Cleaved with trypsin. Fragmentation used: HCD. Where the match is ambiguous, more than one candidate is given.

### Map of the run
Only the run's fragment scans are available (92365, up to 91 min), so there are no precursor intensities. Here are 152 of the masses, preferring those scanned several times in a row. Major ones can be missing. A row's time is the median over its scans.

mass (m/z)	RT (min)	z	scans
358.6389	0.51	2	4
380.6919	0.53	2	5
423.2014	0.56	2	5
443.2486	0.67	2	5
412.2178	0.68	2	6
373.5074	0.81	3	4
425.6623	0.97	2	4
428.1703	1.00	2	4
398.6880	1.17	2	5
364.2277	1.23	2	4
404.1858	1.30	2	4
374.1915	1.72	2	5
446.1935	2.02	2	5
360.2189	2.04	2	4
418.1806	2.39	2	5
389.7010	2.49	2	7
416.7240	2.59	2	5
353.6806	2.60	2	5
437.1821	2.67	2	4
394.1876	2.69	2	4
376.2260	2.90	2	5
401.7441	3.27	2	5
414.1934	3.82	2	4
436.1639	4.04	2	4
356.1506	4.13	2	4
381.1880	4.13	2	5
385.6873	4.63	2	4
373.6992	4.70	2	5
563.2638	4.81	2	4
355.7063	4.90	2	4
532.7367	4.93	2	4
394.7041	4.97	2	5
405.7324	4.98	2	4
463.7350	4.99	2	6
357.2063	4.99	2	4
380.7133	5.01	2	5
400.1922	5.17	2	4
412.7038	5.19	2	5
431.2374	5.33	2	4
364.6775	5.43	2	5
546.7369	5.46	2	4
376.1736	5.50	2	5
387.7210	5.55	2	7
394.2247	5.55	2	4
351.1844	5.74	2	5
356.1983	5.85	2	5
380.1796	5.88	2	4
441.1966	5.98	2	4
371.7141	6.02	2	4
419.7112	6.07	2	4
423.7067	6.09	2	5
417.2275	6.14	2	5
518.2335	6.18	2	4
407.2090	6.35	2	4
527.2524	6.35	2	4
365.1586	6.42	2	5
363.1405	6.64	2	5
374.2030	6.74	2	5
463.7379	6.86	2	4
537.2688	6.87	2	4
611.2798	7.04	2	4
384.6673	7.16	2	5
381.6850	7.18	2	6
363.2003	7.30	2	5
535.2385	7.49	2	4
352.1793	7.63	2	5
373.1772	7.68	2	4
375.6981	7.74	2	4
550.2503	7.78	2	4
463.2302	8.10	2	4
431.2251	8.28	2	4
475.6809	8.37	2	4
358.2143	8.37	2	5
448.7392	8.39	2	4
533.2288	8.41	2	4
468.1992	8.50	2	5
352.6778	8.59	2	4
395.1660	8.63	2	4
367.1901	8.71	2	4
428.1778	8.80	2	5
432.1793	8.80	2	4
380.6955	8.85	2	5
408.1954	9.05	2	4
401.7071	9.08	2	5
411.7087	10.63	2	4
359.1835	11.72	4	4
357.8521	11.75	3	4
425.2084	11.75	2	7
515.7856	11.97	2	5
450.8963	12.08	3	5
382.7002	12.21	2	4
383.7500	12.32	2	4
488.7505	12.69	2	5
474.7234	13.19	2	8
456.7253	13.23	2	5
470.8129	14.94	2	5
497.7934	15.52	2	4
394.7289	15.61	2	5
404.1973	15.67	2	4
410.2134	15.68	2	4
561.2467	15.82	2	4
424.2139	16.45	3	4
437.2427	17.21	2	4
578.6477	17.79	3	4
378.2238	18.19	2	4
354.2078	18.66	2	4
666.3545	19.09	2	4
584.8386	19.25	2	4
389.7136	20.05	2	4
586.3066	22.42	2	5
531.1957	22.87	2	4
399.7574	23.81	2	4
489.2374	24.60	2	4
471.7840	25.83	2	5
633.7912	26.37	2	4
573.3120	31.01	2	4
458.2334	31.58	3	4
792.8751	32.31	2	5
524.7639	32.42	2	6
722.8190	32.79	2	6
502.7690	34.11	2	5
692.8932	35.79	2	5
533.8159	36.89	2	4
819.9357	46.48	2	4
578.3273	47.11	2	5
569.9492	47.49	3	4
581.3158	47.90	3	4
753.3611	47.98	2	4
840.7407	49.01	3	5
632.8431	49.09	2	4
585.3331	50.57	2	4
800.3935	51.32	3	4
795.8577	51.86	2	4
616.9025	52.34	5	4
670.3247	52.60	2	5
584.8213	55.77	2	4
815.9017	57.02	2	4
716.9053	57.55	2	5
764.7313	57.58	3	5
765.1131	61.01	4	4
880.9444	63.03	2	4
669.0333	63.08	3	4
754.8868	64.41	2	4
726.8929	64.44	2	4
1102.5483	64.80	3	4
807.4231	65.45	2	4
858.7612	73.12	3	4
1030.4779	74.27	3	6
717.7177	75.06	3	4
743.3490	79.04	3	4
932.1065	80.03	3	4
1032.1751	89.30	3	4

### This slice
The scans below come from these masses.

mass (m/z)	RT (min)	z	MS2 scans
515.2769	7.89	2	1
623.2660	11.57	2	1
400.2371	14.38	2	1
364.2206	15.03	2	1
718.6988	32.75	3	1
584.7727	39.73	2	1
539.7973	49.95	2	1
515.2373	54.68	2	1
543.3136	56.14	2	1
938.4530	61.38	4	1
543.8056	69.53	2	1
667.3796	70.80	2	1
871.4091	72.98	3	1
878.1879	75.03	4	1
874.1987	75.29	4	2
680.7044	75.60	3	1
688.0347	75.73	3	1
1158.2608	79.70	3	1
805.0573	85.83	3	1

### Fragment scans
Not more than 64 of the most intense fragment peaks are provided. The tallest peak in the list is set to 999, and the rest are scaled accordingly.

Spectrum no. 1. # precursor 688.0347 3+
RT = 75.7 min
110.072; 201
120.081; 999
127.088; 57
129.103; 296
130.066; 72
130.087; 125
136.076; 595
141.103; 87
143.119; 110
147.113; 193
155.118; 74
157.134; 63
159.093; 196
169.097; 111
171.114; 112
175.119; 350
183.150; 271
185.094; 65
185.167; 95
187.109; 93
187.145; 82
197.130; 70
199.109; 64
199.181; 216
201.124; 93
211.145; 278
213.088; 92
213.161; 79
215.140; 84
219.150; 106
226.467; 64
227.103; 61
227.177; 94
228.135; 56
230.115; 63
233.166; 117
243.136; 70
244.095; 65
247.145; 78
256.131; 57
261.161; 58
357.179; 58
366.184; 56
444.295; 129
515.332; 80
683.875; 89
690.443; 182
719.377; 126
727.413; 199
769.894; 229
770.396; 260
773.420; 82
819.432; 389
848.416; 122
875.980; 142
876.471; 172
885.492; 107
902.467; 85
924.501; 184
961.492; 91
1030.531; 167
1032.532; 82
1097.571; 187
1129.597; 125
ID: VDPLVGDLLSGVQTSDVGIR with a sodium ion in place of a proton (+21.982 Da); the site is not settled, 40%
Fragment matches: 819.432 y16++; 175.119 y1+; 770.396 y15++ isotope; 769.894 y15++; 924.501 y18++; 875.980 y17++; 444.295 y4+; 187.109 a2+

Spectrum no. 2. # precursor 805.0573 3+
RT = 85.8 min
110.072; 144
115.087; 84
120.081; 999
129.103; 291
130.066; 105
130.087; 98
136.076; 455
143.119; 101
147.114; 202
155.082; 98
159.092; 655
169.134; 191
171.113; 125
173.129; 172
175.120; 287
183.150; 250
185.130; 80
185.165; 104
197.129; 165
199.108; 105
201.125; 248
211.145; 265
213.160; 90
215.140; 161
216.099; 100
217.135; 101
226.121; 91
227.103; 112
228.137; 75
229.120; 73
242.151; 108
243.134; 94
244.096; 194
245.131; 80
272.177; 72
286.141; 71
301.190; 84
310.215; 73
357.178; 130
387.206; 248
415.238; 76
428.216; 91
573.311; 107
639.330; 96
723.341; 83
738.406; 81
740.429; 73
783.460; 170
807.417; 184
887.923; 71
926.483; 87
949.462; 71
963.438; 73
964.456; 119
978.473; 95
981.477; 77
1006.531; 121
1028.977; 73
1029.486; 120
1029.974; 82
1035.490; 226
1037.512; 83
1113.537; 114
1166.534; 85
ID: ESMTLTVLQMLMGGGGSFSAGGPGK, 90%
Fragment matches: 120.081 F immonium; 129.103 y1-H2O+; 1035.490 y13+; 147.114 y1+; 807.417 y9+; 573.311 y7+; 130.087 y1-NH3+; 978.473 y12+; 1166.534 y14+; 301.190 y3+; 415.238 y5+

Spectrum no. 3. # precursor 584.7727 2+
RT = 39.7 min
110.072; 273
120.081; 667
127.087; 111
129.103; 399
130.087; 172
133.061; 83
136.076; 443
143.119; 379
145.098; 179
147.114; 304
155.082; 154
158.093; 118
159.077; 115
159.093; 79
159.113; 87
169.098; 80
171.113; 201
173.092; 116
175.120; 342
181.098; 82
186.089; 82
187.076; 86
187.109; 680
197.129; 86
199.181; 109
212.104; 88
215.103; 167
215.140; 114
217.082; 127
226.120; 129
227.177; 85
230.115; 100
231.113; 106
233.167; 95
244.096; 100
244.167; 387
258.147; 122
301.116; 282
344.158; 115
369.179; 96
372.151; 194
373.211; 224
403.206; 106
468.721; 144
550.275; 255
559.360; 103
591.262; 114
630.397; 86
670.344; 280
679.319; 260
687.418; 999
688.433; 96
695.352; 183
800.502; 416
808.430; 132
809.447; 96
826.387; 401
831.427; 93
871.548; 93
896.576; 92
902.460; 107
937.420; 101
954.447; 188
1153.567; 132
ID: DVQFEFNNR, 99%
Fragment matches: 187.109 a2+; 120.081 F immonium; 826.387 y6+; 175.120 y1+; 679.319 y5+; 550.275 y4+; 954.447 y7+; 215.103 b2+; 468.721 y7-H2O++; 158.093 y1-NH3+; 403.206 y3+; 937.420 y7-NH3+

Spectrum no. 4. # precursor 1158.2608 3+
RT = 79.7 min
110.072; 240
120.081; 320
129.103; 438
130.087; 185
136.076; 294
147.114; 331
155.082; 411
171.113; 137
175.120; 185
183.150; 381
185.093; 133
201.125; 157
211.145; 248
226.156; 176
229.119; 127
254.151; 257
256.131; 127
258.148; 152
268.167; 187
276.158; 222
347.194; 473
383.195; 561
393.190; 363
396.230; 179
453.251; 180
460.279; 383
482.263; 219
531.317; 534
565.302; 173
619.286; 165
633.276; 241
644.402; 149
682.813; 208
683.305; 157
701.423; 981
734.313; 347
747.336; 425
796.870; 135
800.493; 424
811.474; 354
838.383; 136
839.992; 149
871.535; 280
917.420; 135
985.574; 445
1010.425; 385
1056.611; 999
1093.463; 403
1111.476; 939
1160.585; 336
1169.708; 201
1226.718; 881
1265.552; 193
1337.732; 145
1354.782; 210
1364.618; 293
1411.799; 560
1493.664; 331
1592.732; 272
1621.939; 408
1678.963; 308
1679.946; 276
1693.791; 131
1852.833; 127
ID: TPGHPEN[Deamidated]FETPGVEVTTGPLGQGIANAVGLALAEK, 98%
Fragment matches: 1056.611 y11+; 701.423 y7+; 1111.476 b10+; 1226.718 y13+; 383.195 int(PGVE); 1411.799 y15+; 531.317 y5+; 347.194 y3+; 985.574 y10+; 129.103 y1-H2O+; 747.336 b14++; 800.493 y8+; 155.082 int(PG); 1621.939 y17+; 1093.463 b10-H2O+; 1010.425 b9+; 460.279 y4+; 183.150 int(PL-CO); 393.190 b4+; 811.474 y17++; 734.313 b7+; 147.114 y1+; 1493.664 b14+; 120.081 F immonium; 1678.963 y18+; 1364.618 b13+; 871.535 y9+; 1592.732 b15+; 254.151 int(PGV); 211.145 int(PL); 633.276 b12++; 110.072 H immonium; 276.158 y2+; 482.263 int(PGVEV); 1354.782 y14+; 682.813 b13++; 1265.552 b12+; 268.167 int(GPL); 130.087 y1-NH3+; 453.251 int(PLGQG); 396.230 int(PLGQ); 619.286 b6+; 201.125 int(VT); 258.148 y2-H2O+; 644.402 y6+; 171.113 a2+; 838.383 b16-H2O++; 796.870 b15++; 917.420 b18-H2O++; 1693.791 b16+; 256.131 b3+; 229.119 int(VE)

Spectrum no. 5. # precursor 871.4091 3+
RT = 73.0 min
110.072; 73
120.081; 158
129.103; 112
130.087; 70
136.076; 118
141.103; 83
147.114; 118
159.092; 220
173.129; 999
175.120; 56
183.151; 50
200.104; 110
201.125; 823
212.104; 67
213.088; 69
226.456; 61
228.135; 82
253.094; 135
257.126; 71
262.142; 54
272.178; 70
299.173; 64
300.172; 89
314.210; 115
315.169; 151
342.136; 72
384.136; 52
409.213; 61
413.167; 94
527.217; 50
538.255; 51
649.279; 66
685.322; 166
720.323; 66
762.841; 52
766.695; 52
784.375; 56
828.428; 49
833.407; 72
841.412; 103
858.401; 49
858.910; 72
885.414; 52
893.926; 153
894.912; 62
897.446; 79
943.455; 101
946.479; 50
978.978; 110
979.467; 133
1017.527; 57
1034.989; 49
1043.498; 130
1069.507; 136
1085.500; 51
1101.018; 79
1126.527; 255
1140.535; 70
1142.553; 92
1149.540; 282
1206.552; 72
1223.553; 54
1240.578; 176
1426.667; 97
ID: unassigned

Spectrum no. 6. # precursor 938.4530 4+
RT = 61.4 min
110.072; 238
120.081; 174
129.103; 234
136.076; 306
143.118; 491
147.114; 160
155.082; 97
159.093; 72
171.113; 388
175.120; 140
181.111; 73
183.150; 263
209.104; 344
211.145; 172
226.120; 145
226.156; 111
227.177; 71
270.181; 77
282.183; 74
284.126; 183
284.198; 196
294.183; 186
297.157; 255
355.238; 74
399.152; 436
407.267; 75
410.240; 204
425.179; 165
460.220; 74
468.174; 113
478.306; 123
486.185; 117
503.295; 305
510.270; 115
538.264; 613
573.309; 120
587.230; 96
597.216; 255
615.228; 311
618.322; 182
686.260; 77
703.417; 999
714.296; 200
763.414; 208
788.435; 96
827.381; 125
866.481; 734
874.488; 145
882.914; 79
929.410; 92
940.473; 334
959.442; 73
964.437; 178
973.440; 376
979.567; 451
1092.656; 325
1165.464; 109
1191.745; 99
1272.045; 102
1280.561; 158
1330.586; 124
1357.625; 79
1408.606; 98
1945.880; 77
ID: HASELPKW[Oxidation]NYDGSSTGQAPGEDSEVILYPQAIFK, 35%
Fragment matches: 703.417 y6+; 866.481 y7+; 538.264 b5+; 979.567 y8+; 399.152 int(PGED); 973.440 b18++; 209.104 b2+; 1092.656 y9+; 615.228 int(PGEDSE); 136.076 Y immonium; 183.150 int(LP-CO); 297.157 int(QAP); 110.072 H immonium; 129.103 y1-H2O+; 763.414 b7+; 410.240 int(PQAI); 294.183 y2+; 284.126 int(PGE); 964.437 b18-H2O++; 120.081 F immonium; 211.145 int(LP); 425.179 b4+; 147.114 y1+; 1280.561 b24++; 226.120 int(PQ); 478.306 y4+; 486.185 int(PGEDS); 510.270 a5+; 226.156 int(PK); 1272.045 b24-NH3++; 155.082 int(PG); 929.410 b17-NH3++; 1357.625 b11+; 1945.880 b18+; 407.267 y3+; 460.220 int(YPQA); 181.111 a2+; 159.093 W immonium; 227.177 int(IL)

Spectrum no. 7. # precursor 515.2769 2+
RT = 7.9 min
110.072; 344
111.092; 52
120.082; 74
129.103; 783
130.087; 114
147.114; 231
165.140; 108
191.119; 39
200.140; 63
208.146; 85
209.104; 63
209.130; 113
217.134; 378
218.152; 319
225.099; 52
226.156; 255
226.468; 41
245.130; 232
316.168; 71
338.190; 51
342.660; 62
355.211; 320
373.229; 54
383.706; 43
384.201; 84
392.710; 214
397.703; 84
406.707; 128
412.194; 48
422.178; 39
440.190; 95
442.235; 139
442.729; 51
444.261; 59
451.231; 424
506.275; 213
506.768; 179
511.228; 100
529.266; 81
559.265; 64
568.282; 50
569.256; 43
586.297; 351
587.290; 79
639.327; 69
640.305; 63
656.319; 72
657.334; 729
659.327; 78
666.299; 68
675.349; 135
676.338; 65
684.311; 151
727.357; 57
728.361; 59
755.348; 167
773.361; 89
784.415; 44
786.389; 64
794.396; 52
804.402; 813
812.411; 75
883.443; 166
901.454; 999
ID: KPFAGSSHAK, 99%
Fragment matches: 901.454 y9+; 804.402 y8+; 129.103 y1-H2O+; 657.334 y7+; 451.231 y9++; 217.134 int(PF-CO); 586.297 y6+; 110.072 H immonium; 355.211 y3+; 218.152 y2+; 226.156 b2+; 245.130 int(PF); 147.114 y1+; 506.275 parent-H2O++; 506.768 parent-NH3++; 883.443 b9+; 675.349 b7+; 406.707 b8++; 130.087 y1-NH3+; 209.130 b2-NH3+; 208.146 b2-H2O+; 397.703 b8-H2O++; 812.411 b8+; 120.082 F immonium; 316.168 int(PFA); 639.327 y7-H2O+; 786.389 y8-H2O+; 200.140 y2-H2O+; 209.104 int(HA); 640.305 y7-NH3+; 444.261 b4+; 373.229 b3+; 794.396 b8-H2O+; 225.099 int(SH); 568.282 y6-H2O+; 784.415 a8+

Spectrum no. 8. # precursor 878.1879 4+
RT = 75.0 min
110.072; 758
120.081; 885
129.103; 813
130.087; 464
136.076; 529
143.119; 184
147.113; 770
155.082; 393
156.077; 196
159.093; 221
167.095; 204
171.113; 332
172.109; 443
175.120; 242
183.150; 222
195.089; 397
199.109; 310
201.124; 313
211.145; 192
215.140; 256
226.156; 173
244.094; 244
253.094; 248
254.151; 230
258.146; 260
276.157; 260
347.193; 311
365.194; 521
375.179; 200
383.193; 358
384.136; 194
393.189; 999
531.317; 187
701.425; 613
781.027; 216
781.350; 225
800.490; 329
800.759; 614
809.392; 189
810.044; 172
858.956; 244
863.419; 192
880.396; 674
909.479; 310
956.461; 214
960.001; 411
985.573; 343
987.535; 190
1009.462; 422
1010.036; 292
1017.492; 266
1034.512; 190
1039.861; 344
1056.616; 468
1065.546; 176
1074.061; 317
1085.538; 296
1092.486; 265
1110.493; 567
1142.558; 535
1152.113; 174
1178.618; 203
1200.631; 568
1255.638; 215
ID: unidentified

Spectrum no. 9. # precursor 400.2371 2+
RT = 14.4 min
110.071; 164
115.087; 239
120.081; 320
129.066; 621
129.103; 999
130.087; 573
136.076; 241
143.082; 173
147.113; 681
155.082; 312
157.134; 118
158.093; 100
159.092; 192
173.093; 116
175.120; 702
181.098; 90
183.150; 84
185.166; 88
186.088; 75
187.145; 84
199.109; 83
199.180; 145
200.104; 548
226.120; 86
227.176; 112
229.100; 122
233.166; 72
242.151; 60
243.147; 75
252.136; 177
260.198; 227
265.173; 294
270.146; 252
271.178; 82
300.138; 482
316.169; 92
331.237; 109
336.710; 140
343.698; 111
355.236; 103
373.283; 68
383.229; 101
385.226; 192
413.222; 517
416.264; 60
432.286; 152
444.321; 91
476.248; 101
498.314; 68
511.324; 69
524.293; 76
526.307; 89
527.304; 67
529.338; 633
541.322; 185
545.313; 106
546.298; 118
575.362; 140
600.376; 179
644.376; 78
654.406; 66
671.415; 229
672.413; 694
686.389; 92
ID: GAAAPTALK, 99%
Fragment matches: 129.103 y1-H2O+; 147.113 y1+; 529.338 y5+; 129.066 b2+; 130.087 y1-NH3+; 200.104 b3+; 265.173 y5++; 270.146 int(APT); 671.415 y7+; 260.198 y2+; 600.376 y6+; 252.136 int(APT-H2O); 432.286 y4+; 331.237 y3+; 383.229 int(PTAL); 511.324 y5-H2O+

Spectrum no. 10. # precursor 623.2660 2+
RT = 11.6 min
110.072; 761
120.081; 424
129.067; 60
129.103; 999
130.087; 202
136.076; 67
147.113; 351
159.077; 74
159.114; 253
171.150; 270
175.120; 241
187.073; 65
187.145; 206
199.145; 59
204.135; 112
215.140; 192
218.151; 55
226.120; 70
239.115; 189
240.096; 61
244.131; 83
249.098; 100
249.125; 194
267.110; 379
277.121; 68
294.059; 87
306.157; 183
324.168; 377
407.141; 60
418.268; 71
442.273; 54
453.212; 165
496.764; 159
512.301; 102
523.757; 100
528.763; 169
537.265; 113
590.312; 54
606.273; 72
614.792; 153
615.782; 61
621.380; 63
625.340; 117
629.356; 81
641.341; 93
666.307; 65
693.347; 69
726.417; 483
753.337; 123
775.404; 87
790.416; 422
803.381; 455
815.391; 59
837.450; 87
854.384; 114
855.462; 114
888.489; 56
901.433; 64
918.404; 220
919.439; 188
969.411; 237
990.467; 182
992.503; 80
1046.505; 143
ID: no peptide assigned

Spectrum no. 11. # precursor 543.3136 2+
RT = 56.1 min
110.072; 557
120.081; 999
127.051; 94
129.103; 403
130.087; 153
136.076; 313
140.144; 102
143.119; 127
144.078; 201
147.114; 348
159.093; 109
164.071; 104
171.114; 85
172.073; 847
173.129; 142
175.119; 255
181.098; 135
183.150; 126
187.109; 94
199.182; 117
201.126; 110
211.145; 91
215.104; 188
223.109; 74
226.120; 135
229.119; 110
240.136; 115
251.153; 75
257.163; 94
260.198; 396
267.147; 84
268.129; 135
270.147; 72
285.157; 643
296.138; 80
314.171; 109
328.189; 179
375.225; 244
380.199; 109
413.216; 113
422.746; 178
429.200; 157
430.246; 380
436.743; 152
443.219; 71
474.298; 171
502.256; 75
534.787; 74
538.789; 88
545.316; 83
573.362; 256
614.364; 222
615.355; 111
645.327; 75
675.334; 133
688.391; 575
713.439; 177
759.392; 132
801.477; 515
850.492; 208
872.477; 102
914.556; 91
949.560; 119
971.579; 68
ID: NGLIDVVDLK, 99%
Fragment matches: 172.073 b2+; 285.157 b3+; 688.391 y6+; 801.477 y7+; 129.103 y1-H2O+; 260.198 y2+; 147.114 y1+; 573.362 y5+; 375.225 y3+; 144.078 a2+; 328.189 int(IDV); 474.298 y4+; 429.200 int(DVVD); 130.087 y1-NH3+; 268.129 b3-NH3+; 314.171 int(DVV); 257.163 a3+; 914.556 y8+; 267.147 b3-H2O+; 971.579 y9+

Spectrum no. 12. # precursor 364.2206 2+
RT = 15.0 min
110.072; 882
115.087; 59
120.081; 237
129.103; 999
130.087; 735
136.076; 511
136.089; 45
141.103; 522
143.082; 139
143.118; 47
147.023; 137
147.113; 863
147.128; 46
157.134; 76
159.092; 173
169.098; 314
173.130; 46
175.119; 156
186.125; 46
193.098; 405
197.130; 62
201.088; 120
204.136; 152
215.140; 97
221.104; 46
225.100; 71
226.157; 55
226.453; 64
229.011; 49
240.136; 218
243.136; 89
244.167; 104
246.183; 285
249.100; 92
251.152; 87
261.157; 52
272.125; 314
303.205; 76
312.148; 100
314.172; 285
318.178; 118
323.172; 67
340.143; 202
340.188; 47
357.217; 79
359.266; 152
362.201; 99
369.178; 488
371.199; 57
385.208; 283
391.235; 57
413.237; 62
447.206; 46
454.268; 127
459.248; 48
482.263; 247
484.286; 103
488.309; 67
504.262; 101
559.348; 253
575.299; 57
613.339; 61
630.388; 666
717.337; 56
ID: PAAELVK, 99%
Fragment matches: 129.103 y1-H2O+; 147.113 y1+; 130.087 y1-NH3+; 630.388 y6+; 141.103 a2+; 369.178 b4+; 169.098 b2+; 272.125 int(AAE); 314.172 int(AEL); 246.183 y2+; 385.208 int(AAEL); 559.348 y5+; 482.263 b5+; 240.136 b3+; 359.266 y3+; 454.268 a5+; 488.309 y4+

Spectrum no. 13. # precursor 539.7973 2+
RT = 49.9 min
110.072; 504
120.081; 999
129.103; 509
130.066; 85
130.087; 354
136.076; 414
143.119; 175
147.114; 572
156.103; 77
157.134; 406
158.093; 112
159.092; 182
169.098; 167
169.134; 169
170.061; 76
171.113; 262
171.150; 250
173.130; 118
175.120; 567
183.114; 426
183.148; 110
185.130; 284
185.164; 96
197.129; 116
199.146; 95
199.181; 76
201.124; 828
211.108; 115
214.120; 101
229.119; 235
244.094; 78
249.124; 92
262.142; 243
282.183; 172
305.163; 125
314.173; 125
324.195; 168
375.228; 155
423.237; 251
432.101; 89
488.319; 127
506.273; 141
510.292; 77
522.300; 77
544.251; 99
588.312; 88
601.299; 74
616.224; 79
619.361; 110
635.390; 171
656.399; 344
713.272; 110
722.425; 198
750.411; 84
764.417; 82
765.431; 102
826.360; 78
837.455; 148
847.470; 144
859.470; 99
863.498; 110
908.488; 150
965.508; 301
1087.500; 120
ID: LGADSFLLSR, 50%; alternatively LGADSFLISR, 50%
Fragment matches (top candidate): 120.081 F immonium; 175.120 y1+; 965.508 y9+; 171.113 b2+; 722.425 y6+; 143.119 a2+; 635.390 y5+; 908.488 y8+; 837.455 y7+; 488.319 y4+; 158.093 y1-NH3+; 244.094 int(GAD)

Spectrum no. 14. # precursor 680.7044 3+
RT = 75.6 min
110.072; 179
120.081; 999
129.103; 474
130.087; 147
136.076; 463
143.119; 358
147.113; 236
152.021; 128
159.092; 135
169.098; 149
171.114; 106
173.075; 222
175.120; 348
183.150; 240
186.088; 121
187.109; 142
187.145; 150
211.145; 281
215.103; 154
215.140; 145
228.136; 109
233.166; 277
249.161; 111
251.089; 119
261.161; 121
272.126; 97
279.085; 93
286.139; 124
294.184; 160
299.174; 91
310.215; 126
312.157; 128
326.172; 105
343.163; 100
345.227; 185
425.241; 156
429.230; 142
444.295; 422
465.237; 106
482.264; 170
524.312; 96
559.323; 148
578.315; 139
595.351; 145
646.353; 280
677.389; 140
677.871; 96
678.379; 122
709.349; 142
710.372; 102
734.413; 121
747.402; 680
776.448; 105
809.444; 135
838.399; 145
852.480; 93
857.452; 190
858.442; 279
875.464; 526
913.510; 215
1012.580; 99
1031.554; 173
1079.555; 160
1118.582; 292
ID: VDPLVGDLLSGVQTSDVGIR, 99%
Fragment matches: 747.402 y7+; 875.464 y8+; 444.295 y4+; 175.120 y1+; 1118.582 y11+; 646.353 y6+; 858.442 y8-NH3+; 913.510 y18++; 857.452 y8-H2O+; 345.227 y3+; 1031.554 y10+; 482.264 int(PLVGD); 425.241 b4+; 215.103 b2+; 559.323 y5+; 595.351 int(PLVGDL); 187.109 a2+; 429.230 y8-H2O++; 809.444 b8+; 312.157 b3+; 310.215 int(PLV); 286.139 int(GDL); 326.172 int(DPL); 272.126 int(VGD); 524.312 b5+

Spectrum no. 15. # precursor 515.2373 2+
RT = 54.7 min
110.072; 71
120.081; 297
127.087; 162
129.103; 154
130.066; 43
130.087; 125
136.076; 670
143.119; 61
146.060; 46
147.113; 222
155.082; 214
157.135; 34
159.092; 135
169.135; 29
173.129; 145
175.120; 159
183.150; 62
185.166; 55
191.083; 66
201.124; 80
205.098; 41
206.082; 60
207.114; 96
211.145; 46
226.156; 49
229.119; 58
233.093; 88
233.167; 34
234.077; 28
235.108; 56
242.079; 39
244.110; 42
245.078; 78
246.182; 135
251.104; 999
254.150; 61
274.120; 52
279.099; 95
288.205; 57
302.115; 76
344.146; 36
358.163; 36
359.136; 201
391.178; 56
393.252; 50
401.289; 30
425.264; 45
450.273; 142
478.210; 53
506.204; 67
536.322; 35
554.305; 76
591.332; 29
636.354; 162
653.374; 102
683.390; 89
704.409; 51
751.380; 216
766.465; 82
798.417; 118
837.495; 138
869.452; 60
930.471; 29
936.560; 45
ID: DYDWGFVK, 99%
Fragment matches: 251.104 a2+; 136.076 Y immonium; 120.081 F immonium; 147.113 y1+; 751.380 y6+; 359.136 int(DWG); 636.354 y5+; 129.103 y1-H2O+; 450.273 y4+; 159.092 W immonium; 246.182 y2+; 130.087 y1-NH3+; 279.099 b2+; 302.115 int(DW); 506.204 int(DWGF); 391.178 int(WGF); 274.120 int(DW-CO); 393.252 y3+; 244.110 int(WG); 205.098 int(GF)

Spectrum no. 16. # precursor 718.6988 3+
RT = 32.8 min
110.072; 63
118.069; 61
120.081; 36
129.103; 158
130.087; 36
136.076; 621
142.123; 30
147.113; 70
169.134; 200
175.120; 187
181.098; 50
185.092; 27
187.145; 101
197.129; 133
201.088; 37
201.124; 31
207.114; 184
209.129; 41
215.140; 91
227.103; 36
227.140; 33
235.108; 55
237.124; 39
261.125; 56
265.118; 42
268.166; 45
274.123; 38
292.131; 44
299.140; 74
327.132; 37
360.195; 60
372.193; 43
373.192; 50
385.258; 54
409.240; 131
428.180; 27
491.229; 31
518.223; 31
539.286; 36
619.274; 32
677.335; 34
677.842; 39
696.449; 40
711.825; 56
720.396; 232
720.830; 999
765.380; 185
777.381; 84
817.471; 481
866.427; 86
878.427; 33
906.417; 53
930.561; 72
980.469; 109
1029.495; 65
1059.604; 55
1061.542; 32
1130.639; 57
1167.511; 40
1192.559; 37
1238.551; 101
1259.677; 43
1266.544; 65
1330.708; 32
ID: AYQSATTTAEAELPPTHPIR, 90%
Fragment matches: 136.076 Y immonium; 817.471 y7+; 175.120 y1+; 207.114 a2+; 409.240 y7++; 930.561 y8+; 110.072 H immonium; 1130.639 y10+; 1059.604 y9+; 235.108 b2+; 385.258 y3+; 1259.677 y11+; 1330.708 y12+

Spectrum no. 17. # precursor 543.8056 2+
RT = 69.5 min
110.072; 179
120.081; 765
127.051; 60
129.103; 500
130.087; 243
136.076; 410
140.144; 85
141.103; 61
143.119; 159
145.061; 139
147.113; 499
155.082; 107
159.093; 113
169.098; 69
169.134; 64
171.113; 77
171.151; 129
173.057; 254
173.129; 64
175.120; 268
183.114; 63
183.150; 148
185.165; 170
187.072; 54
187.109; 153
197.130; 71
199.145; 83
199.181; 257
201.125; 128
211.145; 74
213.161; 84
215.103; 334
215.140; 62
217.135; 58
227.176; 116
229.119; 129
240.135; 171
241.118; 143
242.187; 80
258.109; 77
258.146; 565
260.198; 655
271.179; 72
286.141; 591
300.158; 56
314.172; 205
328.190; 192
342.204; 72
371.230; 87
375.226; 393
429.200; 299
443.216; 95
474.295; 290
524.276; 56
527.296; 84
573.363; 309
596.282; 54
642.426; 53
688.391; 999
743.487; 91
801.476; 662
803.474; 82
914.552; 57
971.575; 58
Compared with scan 11, this peptide measures about 0.98 Da heavier. Recurring here: that scan's y2+, y3+, y4+, y5+, y6+, y7+, y8+ and y9+. Shifted by that mass: that scan's b2+ to 173.057, b3+ to 286.141.
ID: N[Deamidated]GLIDVVDLK, 98%
Fragment matches: 688.391 y6+; 801.476 y7+; 260.198 y2+; 286.141 b3+; 258.146 a3+; 129.103 y1-H2O+; 147.113 y1+; 375.226 y3+; 215.103 int(DV); 573.363 y5+; 429.200 int(DVVD); 474.295 y4+; 199.181 int(LI-CO); 173.057 b2+; 130.087 y1-NH3+; 314.172 int(DVV); 328.190 int(IDV); 143.119 int(GL-CO); 187.109 int(DV-CO); 145.061 a2+; 171.151 int(VV-CO); 229.119 int(ID); 201.125 int(ID-CO); 227.176 int(LI); 199.145 int(VV); 242.187 y2-H2O+; 171.113 int(GL); 342.204 int(LID); 971.575 y9+; 914.552 y8+

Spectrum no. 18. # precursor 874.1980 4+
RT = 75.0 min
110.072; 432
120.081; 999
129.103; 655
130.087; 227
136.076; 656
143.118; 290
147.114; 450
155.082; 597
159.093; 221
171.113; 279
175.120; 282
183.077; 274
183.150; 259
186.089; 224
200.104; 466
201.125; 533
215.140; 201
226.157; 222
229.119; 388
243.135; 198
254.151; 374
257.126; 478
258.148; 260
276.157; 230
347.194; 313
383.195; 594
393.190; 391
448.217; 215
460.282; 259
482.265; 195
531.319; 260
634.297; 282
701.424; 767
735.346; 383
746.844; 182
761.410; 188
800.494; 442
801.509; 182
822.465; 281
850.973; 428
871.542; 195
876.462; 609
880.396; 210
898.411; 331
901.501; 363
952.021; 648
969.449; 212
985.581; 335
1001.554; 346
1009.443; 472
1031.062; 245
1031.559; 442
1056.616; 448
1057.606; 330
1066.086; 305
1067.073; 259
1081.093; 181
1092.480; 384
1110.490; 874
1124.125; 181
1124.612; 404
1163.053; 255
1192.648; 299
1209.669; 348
ID: not identified

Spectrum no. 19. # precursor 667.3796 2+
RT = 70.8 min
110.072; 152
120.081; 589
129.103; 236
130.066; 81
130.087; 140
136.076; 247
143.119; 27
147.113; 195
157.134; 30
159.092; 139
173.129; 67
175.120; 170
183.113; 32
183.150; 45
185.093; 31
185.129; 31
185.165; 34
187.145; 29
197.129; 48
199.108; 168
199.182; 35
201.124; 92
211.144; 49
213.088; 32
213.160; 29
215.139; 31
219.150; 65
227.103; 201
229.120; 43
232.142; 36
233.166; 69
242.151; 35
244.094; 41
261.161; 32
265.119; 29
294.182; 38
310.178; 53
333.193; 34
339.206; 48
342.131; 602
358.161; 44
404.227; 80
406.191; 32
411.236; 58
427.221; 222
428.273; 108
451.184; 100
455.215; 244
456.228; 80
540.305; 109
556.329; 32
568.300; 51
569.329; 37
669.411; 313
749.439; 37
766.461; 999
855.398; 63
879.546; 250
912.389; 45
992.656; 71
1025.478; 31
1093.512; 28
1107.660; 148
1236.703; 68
ID: PEDILPLQPVGR, 85%; alternatively PEDIIPLQPVGR, 15%
Fragment matches (top candidate): 766.461 y7+; 342.131 b3+; 669.411 y6+; 879.546 y8+; 455.215 b4+; 427.221 a4+; 227.103 b2+; 175.120 y1+; 199.108 a2+; 1107.660 y10+; 540.305 a5+; 201.124 int(DI-CO); 1236.703 y11+; 411.236 y4-NH3+; 568.300 b5+; 211.144 int(LP); 197.129 int(PV); 339.206 int(PLQ); 183.150 int(LP-CO); 358.161 int(EDI); 229.120 int(DI); 749.439 y7-NH3+; 232.142 y2+; 242.151 int(LQ)

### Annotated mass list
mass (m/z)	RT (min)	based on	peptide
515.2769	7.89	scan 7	KPFAGSSHAK
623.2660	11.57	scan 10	no label
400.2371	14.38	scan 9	GAAAPTALK
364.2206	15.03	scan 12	PAAELVK
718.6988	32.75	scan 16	AYQSATTTAEAELPPTHPIR
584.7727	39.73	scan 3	DVQFEFNNR
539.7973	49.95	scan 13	LGADSFLLSR (I or L uncertain)
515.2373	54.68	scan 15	DYDWGFVK
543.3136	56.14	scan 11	NGLIDVVDLK
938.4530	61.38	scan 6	HASELPKW[Oxidation]NYDGSSTGQAPGEDSEVILYPQAIFK (only a guess)
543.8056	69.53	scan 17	N[Deamidated]GLIDVVDLK
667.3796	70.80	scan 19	PEDILPLQPVGR
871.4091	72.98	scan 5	no label
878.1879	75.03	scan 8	no label
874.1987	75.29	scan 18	no label
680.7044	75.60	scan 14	VDPLVGDLLSGVQTSDVGIR
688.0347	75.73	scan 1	VDPLVGDLLSGVQTSDVGIR, carrying a sodium ion in place of a proton (+21.982 Da) at an undetermined site (only a guess)
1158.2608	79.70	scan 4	TPGHPEN[Deamidated]FETPGVEVTTGPLGQGIANAVGLALAEK
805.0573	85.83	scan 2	ESMTLTVLQMLMGGGGSFSAGGPGK